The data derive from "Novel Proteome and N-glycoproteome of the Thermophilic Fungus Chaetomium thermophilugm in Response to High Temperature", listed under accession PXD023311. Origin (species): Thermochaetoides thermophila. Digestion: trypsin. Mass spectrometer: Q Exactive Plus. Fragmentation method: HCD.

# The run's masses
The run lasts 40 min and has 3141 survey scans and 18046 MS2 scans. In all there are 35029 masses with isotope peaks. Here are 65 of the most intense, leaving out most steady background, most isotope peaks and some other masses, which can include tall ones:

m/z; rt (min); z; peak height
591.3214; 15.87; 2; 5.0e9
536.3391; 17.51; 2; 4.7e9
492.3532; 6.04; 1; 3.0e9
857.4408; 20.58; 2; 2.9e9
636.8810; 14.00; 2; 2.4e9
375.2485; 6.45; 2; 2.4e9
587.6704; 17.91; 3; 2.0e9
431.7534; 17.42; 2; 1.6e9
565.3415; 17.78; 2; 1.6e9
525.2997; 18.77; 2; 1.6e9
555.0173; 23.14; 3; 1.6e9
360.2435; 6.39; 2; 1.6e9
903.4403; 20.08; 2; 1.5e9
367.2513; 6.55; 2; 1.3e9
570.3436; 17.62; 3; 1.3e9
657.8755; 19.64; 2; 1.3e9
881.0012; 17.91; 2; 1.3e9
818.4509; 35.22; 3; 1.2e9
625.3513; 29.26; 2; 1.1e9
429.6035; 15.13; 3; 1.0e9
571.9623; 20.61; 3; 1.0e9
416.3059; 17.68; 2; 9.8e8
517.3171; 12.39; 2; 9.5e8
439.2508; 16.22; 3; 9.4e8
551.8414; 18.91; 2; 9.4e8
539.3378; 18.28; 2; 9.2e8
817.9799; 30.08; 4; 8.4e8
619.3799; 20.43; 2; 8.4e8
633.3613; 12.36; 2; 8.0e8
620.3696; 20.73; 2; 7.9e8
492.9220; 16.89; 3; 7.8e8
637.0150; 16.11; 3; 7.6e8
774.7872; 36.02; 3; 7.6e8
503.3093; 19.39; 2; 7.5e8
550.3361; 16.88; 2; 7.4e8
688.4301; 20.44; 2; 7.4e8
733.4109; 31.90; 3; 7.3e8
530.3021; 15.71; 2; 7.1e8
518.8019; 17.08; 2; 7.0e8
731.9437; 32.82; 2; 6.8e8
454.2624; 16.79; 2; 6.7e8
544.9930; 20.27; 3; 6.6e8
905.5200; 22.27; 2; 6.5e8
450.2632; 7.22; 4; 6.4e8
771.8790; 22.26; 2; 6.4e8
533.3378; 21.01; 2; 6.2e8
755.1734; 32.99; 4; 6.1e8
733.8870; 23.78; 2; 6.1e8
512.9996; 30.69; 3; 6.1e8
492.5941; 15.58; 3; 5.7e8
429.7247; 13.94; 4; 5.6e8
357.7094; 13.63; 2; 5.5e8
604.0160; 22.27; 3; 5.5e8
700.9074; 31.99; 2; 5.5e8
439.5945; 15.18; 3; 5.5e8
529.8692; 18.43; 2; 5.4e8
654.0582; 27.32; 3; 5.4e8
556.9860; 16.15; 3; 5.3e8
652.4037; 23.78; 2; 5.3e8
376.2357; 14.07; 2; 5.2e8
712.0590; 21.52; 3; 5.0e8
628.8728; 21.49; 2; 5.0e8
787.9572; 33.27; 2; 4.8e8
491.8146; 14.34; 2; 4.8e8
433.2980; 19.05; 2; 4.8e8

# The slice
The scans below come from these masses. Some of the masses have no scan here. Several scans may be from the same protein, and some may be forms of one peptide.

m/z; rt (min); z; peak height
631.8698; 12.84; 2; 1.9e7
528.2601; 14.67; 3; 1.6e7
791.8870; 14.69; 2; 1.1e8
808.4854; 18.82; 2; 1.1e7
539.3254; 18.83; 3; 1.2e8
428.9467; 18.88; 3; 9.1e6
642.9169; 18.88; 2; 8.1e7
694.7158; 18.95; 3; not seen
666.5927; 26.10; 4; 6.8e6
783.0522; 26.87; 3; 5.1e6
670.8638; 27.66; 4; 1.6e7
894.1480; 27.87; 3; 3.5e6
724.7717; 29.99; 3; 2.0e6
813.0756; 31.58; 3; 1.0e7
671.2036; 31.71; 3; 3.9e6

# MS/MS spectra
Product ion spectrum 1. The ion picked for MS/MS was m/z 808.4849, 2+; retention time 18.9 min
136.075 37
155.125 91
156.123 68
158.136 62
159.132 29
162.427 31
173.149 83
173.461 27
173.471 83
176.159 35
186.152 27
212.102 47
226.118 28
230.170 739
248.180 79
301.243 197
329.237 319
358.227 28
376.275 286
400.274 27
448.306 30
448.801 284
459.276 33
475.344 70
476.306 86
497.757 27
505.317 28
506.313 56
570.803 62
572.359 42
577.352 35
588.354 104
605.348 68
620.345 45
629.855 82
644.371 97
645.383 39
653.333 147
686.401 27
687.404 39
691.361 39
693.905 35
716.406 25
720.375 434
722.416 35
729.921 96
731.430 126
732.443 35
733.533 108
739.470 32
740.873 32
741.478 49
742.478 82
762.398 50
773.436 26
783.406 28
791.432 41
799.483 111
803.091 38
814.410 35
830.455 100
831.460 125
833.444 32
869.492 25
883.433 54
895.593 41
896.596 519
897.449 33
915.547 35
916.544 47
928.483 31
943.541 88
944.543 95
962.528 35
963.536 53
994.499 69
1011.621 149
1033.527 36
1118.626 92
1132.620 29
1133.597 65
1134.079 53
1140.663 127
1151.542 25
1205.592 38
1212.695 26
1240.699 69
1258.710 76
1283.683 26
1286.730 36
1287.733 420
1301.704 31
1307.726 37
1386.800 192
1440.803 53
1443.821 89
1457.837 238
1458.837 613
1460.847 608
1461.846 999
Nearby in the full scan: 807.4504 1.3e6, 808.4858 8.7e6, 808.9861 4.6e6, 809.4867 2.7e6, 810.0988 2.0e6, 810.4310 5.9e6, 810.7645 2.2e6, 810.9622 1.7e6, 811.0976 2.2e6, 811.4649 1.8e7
Best match: [+229.1629]-VFEDYK[+229.1629]K[+229.1629]
Estimated confidence: 0.99
Ions assigned:
- 376.28: y1+
- 733.53: y2+
- 896.60: y3+
- 1011.62: y4+
- 506.31: y4++
- 1140.66: y5+
- 1287.73: y6+
- 644.37: y6++
- 329.24: b1+
- 476.31: b2+
- 605.35: b3+
- 720.38: b4+
- 883.43: b5+
- 1240.70: b6+
- 301.24: a1+
- 448.31: a2+
- 577.35: a3+
- 1212.70: a6+
- 799.48: precursor-H2O++
- 136.08: Imm-Y
- 230.17: cleaved tag

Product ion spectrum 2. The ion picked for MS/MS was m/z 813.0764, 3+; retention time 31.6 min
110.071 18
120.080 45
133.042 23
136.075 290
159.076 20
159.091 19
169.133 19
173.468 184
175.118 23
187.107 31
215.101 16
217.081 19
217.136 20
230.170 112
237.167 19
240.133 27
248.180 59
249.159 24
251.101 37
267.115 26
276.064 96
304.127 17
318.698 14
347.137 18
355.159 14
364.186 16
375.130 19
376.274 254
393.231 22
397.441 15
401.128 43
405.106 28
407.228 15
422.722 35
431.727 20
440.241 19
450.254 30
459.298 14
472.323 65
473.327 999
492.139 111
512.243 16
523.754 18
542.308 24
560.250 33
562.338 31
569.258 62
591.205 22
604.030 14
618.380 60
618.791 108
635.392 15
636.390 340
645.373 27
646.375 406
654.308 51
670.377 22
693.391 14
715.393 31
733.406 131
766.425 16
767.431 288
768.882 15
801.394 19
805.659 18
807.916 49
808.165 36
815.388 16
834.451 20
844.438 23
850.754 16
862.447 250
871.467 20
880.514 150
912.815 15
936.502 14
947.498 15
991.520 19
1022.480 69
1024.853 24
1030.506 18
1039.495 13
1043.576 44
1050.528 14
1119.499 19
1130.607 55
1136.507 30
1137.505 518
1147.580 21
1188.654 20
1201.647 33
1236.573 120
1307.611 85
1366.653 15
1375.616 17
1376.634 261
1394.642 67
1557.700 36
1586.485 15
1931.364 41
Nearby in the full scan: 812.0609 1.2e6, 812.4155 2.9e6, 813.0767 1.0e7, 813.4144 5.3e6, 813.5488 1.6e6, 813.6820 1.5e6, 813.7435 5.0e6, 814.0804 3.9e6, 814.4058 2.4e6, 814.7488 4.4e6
Best match: [+229.1629]-YGPVSEC[+57.0215]DVASYIMYPK[+229.1629]
Estimated confidence: 0.99
Ions assigned:
- 376.27: y1+
- 473.33: y2+
- 237.17: y2++
- 636.39: y3+
- 318.70: y3++
- 767.43: y4+
- 880.51: y5+
- 1043.58: y6+
- 1130.61: y7+
- 1201.65: y8+
- 393.23: b1+
- 450.25: b2+
- 646.38: b4+
- 733.41: b5+
- 862.45: b6+
- 1022.48: b7+
- 1137.51: b8+
- 1236.57: b9+
- 1307.61: b10+
- 1394.64: b11+
- 1557.70: b12+
- 618.38: y3-H2O+
- 715.39: b5-H2O+
- 844.44: b6-H2O+
- 1119.50: b8-H2O+
- 1376.63: b11-H2O+
- 834.45: a6+
- 1366.65: a11+
- 159.08: int AS
- 187.11: int VS
- 215.10: int DV
- 217.08: int SE
- 251.10: int SY
- 276.06: int C[+57.0215]D
- 364.19: int SYI
- 375.13: int C[+57.0215]DV
- 405.11: int EC[+57.0215]D
- 492.14: int SEC[+57.0215]D
- 133.04: Imm-C(cam)
- 136.08: Imm-Y
- 230.17: cleaved tag

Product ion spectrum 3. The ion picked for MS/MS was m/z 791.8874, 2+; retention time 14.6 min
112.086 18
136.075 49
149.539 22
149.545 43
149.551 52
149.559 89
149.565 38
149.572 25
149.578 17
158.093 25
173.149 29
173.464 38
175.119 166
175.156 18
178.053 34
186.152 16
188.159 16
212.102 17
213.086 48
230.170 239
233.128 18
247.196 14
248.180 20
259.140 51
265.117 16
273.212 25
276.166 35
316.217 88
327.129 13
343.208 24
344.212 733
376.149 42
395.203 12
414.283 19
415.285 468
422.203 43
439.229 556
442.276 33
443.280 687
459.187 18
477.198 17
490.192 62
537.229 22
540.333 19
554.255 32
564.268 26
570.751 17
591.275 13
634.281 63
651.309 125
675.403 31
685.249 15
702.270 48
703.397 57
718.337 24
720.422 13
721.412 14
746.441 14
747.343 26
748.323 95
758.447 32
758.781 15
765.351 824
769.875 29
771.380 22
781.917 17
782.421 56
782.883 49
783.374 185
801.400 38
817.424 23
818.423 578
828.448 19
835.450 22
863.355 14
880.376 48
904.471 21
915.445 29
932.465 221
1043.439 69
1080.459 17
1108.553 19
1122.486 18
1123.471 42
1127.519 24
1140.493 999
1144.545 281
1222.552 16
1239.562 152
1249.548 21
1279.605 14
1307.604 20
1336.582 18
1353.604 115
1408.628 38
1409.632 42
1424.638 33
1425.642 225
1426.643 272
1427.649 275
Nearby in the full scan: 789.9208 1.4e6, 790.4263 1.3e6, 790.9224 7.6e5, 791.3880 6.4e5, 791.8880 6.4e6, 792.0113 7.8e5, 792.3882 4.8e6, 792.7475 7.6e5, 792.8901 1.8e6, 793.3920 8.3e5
Best match: [+229.1629]-NVPYDNPDYTR
Estimated confidence: 0.99
Ions assigned:
- 175.12: y1+
- 276.17: y2+
- 439.23: y3+
- 554.26: y4+
- 651.31: y5+
- 765.35: y6+
- 880.38: y7+
- 1043.44: y8+
- 1140.49: y9+
- 570.75: y9++
- 1239.56: y10+
- 344.21: b1+
- 443.28: b2+
- 540.33: b3+
- 703.40: b4+
- 818.42: b5+
- 932.47: b6+
- 1144.55: b8+
- 1307.60: b9+
- 158.09: y1-NH3+
- 259.14: y2-NH3+
- 422.20: y3-NH3+
- 537.23: y4-NH3+
- 634.28: y5-NH3+
- 747.34: y6-H2O+
- 748.32: y6-NH3+
- 863.36: y7-NH3+
- 1122.49: y9-H2O+
- 1123.47: y9-NH3+
- 801.40: b5-NH3+
- 915.45: b6-NH3+
- 1127.52: b8-NH3+
- 316.22: a1+
- 415.29: a2+
- 675.40: a4+
- 904.47: a6+
- 1279.61: a9+
- 782.88: precursor-H2O++
- 783.37: precursor-NH3++
- 212.10: int NP
- 213.09: int PD
- 265.12: int YT
- 327.13: int DNP
- 376.15: int PYD
- 477.20: int PDYT
- 490.19: int PYDN
- 702.27: int PYDNPD
- 112.09: Imm-R-NH3
- 136.08: Imm-Y
- 230.17: cleaved tag

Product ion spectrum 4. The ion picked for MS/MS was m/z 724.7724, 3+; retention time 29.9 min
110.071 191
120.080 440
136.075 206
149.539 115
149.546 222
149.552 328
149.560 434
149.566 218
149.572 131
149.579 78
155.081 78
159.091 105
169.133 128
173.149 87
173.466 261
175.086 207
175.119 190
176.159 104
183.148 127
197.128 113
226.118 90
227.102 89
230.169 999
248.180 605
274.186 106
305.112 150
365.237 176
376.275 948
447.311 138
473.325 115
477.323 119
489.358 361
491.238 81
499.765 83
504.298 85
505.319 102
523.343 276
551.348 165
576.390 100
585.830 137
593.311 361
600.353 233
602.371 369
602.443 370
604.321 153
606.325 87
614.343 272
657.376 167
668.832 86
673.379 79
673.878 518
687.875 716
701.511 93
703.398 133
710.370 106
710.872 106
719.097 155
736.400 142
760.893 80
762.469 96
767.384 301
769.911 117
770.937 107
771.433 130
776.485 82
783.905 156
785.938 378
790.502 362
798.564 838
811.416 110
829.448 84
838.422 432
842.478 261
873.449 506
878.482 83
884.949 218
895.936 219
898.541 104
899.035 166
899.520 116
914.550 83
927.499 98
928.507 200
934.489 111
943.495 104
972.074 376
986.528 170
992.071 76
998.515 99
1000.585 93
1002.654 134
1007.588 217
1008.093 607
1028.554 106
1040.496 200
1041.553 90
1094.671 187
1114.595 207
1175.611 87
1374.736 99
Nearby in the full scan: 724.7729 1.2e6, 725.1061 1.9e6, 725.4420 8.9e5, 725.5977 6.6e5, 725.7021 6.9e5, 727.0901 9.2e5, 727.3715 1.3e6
Best match: [+229.1629]-FTD[+57.0215]K[+229.1629]YGFPVIIK[+229.1629]
Estimated confidence: 0.70
Could also be: something unlisted - 0.30
Ions assigned:
- 376.28: y1+
- 489.36: y2+
- 602.44: y3+
- 701.51: y4+
- 798.56: y5+
- 473.33: y6++
- 1002.65: y7+
- 898.54: y11++
- 1007.59: b4+
- 504.30: b4++
- 585.83: b5++
- 614.34: b6++
- 1374.74: b7+
- 687.88: b7++
- 736.40: b8++
- 785.94: b9++
- 842.48: b10++
- 719.10: precursor-NH3+++
- 120.08: Imm-F
- 136.08: Imm-Y
- 230.17: cleaved tag
- 899.04: y11++ iso1

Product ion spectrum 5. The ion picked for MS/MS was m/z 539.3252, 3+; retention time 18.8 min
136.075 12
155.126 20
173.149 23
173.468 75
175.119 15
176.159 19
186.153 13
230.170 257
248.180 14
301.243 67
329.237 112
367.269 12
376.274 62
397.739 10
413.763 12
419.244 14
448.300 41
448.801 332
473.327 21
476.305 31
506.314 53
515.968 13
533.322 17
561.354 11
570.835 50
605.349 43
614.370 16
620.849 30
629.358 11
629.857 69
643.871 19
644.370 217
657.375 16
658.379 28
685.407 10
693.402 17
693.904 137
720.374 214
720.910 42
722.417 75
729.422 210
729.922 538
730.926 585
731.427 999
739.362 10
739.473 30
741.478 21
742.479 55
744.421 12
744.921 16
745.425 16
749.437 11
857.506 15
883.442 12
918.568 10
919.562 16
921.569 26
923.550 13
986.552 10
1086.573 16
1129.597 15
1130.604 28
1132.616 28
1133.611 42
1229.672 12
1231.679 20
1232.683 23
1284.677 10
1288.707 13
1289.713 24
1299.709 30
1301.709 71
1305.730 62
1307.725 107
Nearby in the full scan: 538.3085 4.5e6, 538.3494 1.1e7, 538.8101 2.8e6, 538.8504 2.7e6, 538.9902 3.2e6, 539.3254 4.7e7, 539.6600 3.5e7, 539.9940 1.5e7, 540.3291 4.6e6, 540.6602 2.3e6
Same neutral mass as scan 1, at another charge and at about the same time. Shared peaks include scan 1's b1+, b2+, b3+, b4+, b5+, y1+, y4++ and y6++.
Best match: [+229.1629]-VFEDYK[+229.1629]K[+229.1629]
Estimated confidence: 0.99
Ions assigned:
- 376.27: y1+
- 367.27: y2++
- 448.80: y3++
- 506.31: y4++
- 570.84: y5++
- 644.37: y6++
- 329.24: b1+
- 476.31: b2+
- 605.35: b3+
- 720.37: b4+
- 883.44: b5+
- 620.85: b6++
- 301.24: a1+
- 533.32: precursor-H2O+++
- 136.08: Imm-Y
- 230.17: cleaved tag

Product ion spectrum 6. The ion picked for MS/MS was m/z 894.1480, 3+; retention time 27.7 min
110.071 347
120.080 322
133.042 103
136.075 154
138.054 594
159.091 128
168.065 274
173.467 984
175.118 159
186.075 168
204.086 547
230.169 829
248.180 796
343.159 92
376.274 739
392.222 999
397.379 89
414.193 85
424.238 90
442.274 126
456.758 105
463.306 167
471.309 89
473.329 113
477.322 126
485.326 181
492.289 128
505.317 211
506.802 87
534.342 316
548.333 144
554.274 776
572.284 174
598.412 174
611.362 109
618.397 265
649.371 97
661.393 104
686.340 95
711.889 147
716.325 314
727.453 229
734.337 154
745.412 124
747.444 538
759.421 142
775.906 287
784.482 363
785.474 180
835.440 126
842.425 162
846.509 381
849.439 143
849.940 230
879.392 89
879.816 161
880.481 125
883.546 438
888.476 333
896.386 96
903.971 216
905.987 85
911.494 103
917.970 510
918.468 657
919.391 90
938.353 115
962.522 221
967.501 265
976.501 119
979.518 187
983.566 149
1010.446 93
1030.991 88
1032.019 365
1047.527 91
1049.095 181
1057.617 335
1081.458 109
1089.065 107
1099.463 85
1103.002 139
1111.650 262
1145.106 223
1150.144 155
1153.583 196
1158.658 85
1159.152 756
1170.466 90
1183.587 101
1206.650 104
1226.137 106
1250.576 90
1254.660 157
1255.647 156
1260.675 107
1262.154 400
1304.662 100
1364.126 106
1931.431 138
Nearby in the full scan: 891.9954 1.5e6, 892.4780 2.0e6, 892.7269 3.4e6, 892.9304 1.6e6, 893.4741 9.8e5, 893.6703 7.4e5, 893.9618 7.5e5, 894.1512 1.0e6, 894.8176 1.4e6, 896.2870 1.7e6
Best match: [+229.1629]-YFLSRPEIGEEFHVELEK[+229.1629]
Estimated confidence: 0.90
Ions assigned:
- 376.27: y1+
- 505.32: y2+
- 618.40: y3+
- 747.44: y4+
- 846.51: y5+
- 983.57: y6+
- 492.29: y6++
- 775.91: b11++
- 849.44: b12++
- 917.97: b13++
- 967.50: b14++
- 1032.02: b15++
- 835.44: y12-H2O++
- 888.48: precursor-NH3+++
- 110.07: Imm-H
- 120.08: Imm-F
- 136.08: Imm-Y
- 230.17: cleaved tag
- 849.94: b12++ iso1
- 918.47: b13++ iso1

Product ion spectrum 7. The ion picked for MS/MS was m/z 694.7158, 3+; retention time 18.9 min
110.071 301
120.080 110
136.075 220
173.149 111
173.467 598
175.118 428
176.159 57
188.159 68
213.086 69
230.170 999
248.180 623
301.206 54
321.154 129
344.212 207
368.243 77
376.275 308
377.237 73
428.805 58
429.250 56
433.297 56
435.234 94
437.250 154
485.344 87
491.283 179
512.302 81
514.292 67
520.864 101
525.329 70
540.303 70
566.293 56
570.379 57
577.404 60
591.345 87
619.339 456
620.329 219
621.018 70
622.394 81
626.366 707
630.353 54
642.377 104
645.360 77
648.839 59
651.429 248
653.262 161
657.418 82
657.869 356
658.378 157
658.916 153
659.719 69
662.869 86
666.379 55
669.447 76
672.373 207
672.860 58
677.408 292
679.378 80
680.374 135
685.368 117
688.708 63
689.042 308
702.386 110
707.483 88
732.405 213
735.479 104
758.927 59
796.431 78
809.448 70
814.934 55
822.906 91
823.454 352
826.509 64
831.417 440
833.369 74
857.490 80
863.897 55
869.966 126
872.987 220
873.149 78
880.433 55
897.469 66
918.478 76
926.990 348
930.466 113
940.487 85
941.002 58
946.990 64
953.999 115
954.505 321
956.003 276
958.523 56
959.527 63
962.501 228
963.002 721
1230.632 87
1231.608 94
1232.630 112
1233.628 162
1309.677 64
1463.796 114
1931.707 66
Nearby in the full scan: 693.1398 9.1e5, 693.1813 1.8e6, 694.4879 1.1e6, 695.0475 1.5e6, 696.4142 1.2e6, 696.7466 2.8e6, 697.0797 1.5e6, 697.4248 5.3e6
Best match: no confident match

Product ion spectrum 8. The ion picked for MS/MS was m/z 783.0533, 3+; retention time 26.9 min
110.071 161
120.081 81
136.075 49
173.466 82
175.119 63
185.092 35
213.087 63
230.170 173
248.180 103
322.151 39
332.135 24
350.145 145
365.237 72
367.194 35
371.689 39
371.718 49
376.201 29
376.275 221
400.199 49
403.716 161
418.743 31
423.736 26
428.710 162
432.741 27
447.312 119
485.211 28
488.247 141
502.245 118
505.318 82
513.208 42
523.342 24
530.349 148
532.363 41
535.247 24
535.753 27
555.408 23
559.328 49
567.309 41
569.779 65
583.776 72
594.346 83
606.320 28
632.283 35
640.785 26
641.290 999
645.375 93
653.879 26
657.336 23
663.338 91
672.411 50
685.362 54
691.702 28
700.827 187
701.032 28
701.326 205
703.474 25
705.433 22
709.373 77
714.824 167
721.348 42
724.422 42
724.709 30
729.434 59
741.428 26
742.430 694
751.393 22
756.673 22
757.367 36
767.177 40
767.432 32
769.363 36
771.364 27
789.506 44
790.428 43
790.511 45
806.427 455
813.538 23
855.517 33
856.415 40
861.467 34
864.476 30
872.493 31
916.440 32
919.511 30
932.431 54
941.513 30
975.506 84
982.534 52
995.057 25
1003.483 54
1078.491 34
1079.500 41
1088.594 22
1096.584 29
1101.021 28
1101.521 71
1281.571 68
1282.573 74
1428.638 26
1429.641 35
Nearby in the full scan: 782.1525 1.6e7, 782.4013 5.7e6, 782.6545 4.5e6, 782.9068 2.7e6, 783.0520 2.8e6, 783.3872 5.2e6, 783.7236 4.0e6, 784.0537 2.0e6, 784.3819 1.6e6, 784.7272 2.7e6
Best match: [+229.1629]-Q[-17.0265]THYGGFYDFIPDM[+15.9949]AK[+229.1629]
Estimated confidence: 0.70
Could also be: something unlisted - 0.30
Ions assigned:
- 376.28: y1+
- 447.31: y2+
- 594.35: y3+
- 709.37: y4+
- 806.43: y5+
- 403.72: y5++
- 919.51: y6+
- 371.69: b4++
- 400.20: b5++
- 856.42: b6+
- 428.71: b6++
- 1003.48: b7+
- 502.25: b7++
- 583.78: b8++
- 1281.57: b9+
- 641.29: b9++
- 1428.64: b10+
- 714.82: b10++
- 771.36: b11++
- 530.35: y3-CH4SO+
- 645.38: y4-CH4SO+
- 742.43: y5-CH4SO+
- 371.72: y5-CH4SO++
- 855.52: y6-CH4SO+
- 632.28: b9-H2O++
- 185.09: int PD-CO
- 213.09: int PD
- 110.07: Imm-H
- 120.08: Imm-F
- 136.08: Imm-Y
- 230.17: cleaved tag
- 1282.57: b9+ iso1
- 1429.64: b10+ iso1

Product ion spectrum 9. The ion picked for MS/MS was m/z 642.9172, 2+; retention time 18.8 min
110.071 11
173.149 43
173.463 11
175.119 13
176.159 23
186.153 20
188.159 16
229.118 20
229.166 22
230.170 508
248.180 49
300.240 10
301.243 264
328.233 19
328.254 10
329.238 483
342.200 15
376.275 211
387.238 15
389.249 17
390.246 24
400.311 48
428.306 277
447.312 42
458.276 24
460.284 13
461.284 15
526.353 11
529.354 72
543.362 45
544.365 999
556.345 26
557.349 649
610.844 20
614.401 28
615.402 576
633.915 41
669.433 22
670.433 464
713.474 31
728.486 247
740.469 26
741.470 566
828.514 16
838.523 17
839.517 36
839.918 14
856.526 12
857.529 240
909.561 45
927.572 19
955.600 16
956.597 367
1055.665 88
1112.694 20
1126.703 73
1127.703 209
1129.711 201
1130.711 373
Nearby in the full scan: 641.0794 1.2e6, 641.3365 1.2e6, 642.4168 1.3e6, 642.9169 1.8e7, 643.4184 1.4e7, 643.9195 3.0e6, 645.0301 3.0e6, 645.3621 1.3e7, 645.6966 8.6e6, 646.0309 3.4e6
Best match: [+229.1629]-VVEIAPAK[+229.1629]
Estimated confidence: 0.99
Ions assigned:
- 376.28: y1+
- 447.31: y2+
- 544.37: y3+
- 615.40: y4+
- 728.49: y5+
- 857.53: y6+
- 956.60: y7+
- 329.24: b1+
- 428.31: b2+
- 557.35: b3+
- 670.43: b4+
- 741.47: b5+
- 838.52: b6+
- 909.56: b7+
- 526.35: y3-H2O+
- 839.52: y6-H2O+
- 301.24: a1+
- 400.31: a2+
- 529.35: a3+
- 713.47: a5+
- 633.92: precursor-H2O++
- 229.12: int VE
- 342.20: int VEI
- 230.17: cleaved tag

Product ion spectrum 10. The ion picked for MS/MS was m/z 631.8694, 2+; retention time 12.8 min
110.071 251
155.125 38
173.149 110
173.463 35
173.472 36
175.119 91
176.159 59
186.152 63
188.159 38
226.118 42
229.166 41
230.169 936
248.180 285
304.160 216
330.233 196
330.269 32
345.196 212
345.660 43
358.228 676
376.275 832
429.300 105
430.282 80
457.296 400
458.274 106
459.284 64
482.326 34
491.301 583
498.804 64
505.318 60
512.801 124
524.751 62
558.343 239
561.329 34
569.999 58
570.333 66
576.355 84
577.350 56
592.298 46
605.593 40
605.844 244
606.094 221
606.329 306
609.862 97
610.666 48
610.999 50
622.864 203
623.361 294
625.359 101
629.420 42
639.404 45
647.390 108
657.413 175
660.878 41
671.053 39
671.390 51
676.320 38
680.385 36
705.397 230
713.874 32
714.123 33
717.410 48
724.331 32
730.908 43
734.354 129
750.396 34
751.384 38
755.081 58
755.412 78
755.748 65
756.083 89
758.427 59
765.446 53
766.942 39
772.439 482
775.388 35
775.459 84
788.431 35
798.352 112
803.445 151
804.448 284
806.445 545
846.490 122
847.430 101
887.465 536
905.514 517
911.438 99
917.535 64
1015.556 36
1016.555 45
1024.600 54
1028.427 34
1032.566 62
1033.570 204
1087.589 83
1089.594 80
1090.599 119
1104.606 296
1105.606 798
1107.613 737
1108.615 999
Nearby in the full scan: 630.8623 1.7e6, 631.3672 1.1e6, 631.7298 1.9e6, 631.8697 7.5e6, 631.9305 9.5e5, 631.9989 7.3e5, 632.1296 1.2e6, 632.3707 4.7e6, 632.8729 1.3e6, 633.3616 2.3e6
Best match: [+229.1629]-QVTVDDK[+229.1629]
Estimated confidence: 0.99
Ions assigned:
- 376.28: y1+
- 491.30: y2+
- 606.33: y3+
- 705.40: y4+
- 806.45: y5+
- 905.51: y6+
- 358.23: b1+
- 457.30: b2+
- 558.34: b3+
- 657.41: b4+
- 772.44: b5+
- 887.47: b6+
- 788.43: y5-H2O+
- 639.40: b4-H2O+
- 755.41: b5-NH3+
- 330.23: a1+
- 429.30: a2+
- 629.42: a4+
- 622.86: precursor-H2O++
- 623.36: precursor-NH3++
- 230.17: cleaved tag

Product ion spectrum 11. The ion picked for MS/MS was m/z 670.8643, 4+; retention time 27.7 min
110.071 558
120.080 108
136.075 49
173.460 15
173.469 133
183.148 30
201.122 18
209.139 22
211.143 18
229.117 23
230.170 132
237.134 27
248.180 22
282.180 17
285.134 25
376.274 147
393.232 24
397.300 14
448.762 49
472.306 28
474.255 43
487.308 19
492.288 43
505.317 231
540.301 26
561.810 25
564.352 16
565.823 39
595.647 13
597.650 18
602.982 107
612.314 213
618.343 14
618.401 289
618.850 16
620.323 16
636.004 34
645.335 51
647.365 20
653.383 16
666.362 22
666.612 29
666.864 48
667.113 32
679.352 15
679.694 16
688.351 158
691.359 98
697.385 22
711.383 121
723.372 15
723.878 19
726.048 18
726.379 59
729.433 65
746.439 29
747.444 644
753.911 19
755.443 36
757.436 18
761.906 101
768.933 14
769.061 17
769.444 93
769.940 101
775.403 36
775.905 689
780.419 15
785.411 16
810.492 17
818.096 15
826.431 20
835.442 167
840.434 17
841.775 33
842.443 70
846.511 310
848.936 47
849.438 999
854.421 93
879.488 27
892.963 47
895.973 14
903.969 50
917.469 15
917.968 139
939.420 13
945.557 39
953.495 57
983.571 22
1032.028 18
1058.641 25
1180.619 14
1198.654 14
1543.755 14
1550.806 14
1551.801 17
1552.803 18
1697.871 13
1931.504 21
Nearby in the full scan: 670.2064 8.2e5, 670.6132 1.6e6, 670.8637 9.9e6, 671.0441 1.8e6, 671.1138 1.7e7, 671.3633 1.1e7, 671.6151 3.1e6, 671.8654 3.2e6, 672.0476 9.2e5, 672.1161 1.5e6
The same neutral mass as scan 6, at another charge and at about the same time. Recurring here: that scan's b15++, y1+, y2+, y3+, y4+, y5+, y6+ and y6++.
Best match: [+229.1629]-YFLSRPEIGEEFHVELEK[+229.1629]
Estimated confidence: 0.99
Ions assigned:
- 376.27: y1+
- 505.32: y2+
- 618.40: y3+
- 747.44: y4+
- 846.51: y5+
- 983.57: y6+
- 492.29: y6++
- 565.82: y7++
- 723.37: y10++
- 892.96: y13++
- 595.65: y13+++
- 393.23: b1+
- 540.30: b2+
- 653.38: b3+
- 448.76: b5++
- 561.81: b7++
- 711.38: b10++
- 1550.81: b11+
- 775.91: b11++
- 1697.87: b12+
- 849.44: b12++
- 917.97: b13++
- 612.31: b13+++
- 645.34: b14+++
- 1032.03: b15++
- 688.35: b15+++
- 726.05: b16+++
- 769.06: b17+++
- 487.31: y2-H2O+
- 729.43: y4-H2O+
- 835.44: y12-H2O++
- 879.49: b5-NH3+
- 840.43: b12-H2O++
- 666.36: precursor-H2O++++
- 666.61: precursor-NH3++++
- 201.12: int LS
- 209.14: int HV-CO
- 229.12: int VE
- 237.13: int HV
- 285.13: int FH
- 110.07: Imm-H
- 120.08: Imm-F
- 136.08: Imm-Y
- 230.17: cleaved tag
- 666.86: precursor-NH3++++ iso1
- 667.11: precursor-NH3++++ iso2
- 723.88: y10++ iso1
- 1551.80: b11+ iso1
- 1552.80: b11+ iso2

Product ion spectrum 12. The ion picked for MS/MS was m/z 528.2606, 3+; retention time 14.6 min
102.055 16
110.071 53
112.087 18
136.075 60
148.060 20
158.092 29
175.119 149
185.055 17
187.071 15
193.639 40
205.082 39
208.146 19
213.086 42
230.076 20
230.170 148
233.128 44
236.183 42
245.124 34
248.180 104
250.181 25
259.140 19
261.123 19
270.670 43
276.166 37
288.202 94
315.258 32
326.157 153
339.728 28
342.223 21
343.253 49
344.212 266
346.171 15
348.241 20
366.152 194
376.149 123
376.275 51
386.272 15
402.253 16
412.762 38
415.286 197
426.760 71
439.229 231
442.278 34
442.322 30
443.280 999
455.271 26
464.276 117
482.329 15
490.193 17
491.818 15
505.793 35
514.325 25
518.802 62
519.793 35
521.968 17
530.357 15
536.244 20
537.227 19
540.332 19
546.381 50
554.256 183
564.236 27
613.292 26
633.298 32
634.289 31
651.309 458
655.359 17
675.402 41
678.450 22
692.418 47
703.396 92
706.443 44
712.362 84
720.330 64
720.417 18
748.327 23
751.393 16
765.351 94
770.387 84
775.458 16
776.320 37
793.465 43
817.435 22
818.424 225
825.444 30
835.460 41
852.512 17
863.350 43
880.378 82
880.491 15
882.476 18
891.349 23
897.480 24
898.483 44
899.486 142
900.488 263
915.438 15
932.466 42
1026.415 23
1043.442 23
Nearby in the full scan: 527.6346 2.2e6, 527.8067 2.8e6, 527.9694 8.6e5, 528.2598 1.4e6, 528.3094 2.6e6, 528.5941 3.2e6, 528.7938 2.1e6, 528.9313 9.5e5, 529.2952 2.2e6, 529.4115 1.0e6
The same neutral mass as scan 3, at another charge and at about the same time. The peaks in common include that scan's y1+, y2+, y3+, y4+, y5+, y6+, y7+ and y8+.
Best match: [+229.1629]-NVPYDNPDYTR
Estimated confidence: 0.99
Ions assigned:
- 175.12: y1+
- 276.17: y2+
- 439.23: y3+
- 554.26: y4+
- 651.31: y5+
- 326.16: y5++
- 765.35: y6+
- 880.38: y7+
- 1043.44: y8+
- 344.21: b1+
- 443.28: b2+
- 540.33: b3+
- 703.40: b4+
- 818.42: b5+
- 932.47: b6+
- 158.09: y1-NH3+
- 259.14: y2-NH3+
- 536.24: y4-H2O+
- 537.23: y4-NH3+
- 633.30: y5-H2O+
- 748.33: y6-NH3+
- 863.35: y7-NH3+
- 1026.42: y8-NH3+
- 915.44: b6-NH3+
- 415.29: a2+
- 675.40: a4+
- 213.09: int PD
- 230.08: int DN
- 233.13: int PY-CO
- 261.12: int PY
- 376.15: int PYD
- 490.19: int PYDN
- 112.09: Imm-R-NH3
- 136.08: Imm-Y
- 230.17: cleaved tag

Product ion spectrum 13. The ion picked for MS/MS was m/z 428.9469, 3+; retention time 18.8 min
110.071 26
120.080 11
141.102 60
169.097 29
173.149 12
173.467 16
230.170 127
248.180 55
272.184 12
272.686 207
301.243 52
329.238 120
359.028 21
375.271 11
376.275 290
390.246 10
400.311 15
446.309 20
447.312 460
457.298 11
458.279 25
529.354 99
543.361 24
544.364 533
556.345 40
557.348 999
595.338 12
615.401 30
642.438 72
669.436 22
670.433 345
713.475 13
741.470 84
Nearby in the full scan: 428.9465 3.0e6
Same neutral mass as scan 9, in a different charge state and at about the same time. Shared peaks include that scan's b1+, b3+, b4+, b5+, y1+, y2+, y3+ and y4+.
Best match: [+229.1629]-VVEIAPAK[+229.1629]
Estimated confidence: 0.99
Ions assigned:
- 376.28: y1+
- 447.31: y2+
- 544.36: y3+
- 272.69: y3++
- 615.40: y4+
- 329.24: b1+
- 557.35: b3+
- 670.43: b4+
- 741.47: b5+
- 301.24: a1+
- 400.31: a2+
- 529.35: a3+
- 642.44: a4+
- 713.48: a5+
- 141.10: int AP-CO
- 169.10: int AP
- 230.17: cleaved tag

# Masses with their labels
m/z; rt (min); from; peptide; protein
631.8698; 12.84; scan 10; [+229.1629]-QVTVDDK[+229.1629]; Pyruvate carboxylase (G0SHQ5)
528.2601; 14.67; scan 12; [+229.1629]-NVPYDNPDYTR; trimethyllysine dioxygenase (G0SGT3)
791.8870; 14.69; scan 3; [+229.1629]-NVPYDNPDYTR; trimethyllysine dioxygenase (G0SGT3)
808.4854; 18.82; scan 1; [+229.1629]-VFEDYK[+229.1629]K[+229.1629]; Pyruvate carboxylase (G0SHQ5)
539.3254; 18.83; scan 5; [+229.1629]-VFEDYK[+229.1629]K[+229.1629]; Pyruvate carboxylase (G0SHQ5)
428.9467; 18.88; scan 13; [+229.1629]-VVEIAPAK[+229.1629]; Pyruvate carboxylase (G0SHQ5)
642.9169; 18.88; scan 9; [+229.1629]-VVEIAPAK[+229.1629]; Pyruvate carboxylase (G0SHQ5)
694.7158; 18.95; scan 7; no label; -
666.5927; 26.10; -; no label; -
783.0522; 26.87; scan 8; [+229.1629]-Q[-17.0265]THYGGFYDFIPDM[+15.9949]AK[+229.1629] (uncertain); trimethyllysine dioxygenase (G0SGT3), if the peptide is right
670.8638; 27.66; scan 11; [+229.1629]-YFLSRPEIGEEFHVELEK[+229.1629]; Pyruvate carboxylase (G0SHQ5)
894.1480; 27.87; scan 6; [+229.1629]-YFLSRPEIGEEFHVELEK[+229.1629]; Pyruvate carboxylase (G0SHQ5)
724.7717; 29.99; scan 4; [+229.1629]-FTD[+57.0215]K[+229.1629]YGFPVIIK[+229.1629] (uncertain); Pyruvate carboxylase (G0SHQ5), if the peptide is right
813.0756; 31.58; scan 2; [+229.1629]-YGPVSEC[+57.0215]DVASYIMYPK[+229.1629]; Pyruvate carboxylase (G0SHQ5)
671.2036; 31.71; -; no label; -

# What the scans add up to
- Scans 1, 2, 5, 6, 9, 10, 11 and 13: 5 peptides of Pyruvate carboxylase (CTHT_0073000, G0SHQ5, Chaetomium thermophilum). These scans cover residues 277-284, 1007-1030, 1045-1062 and 1095-1101 of its 1192 residues. Scan 4 may belong here too.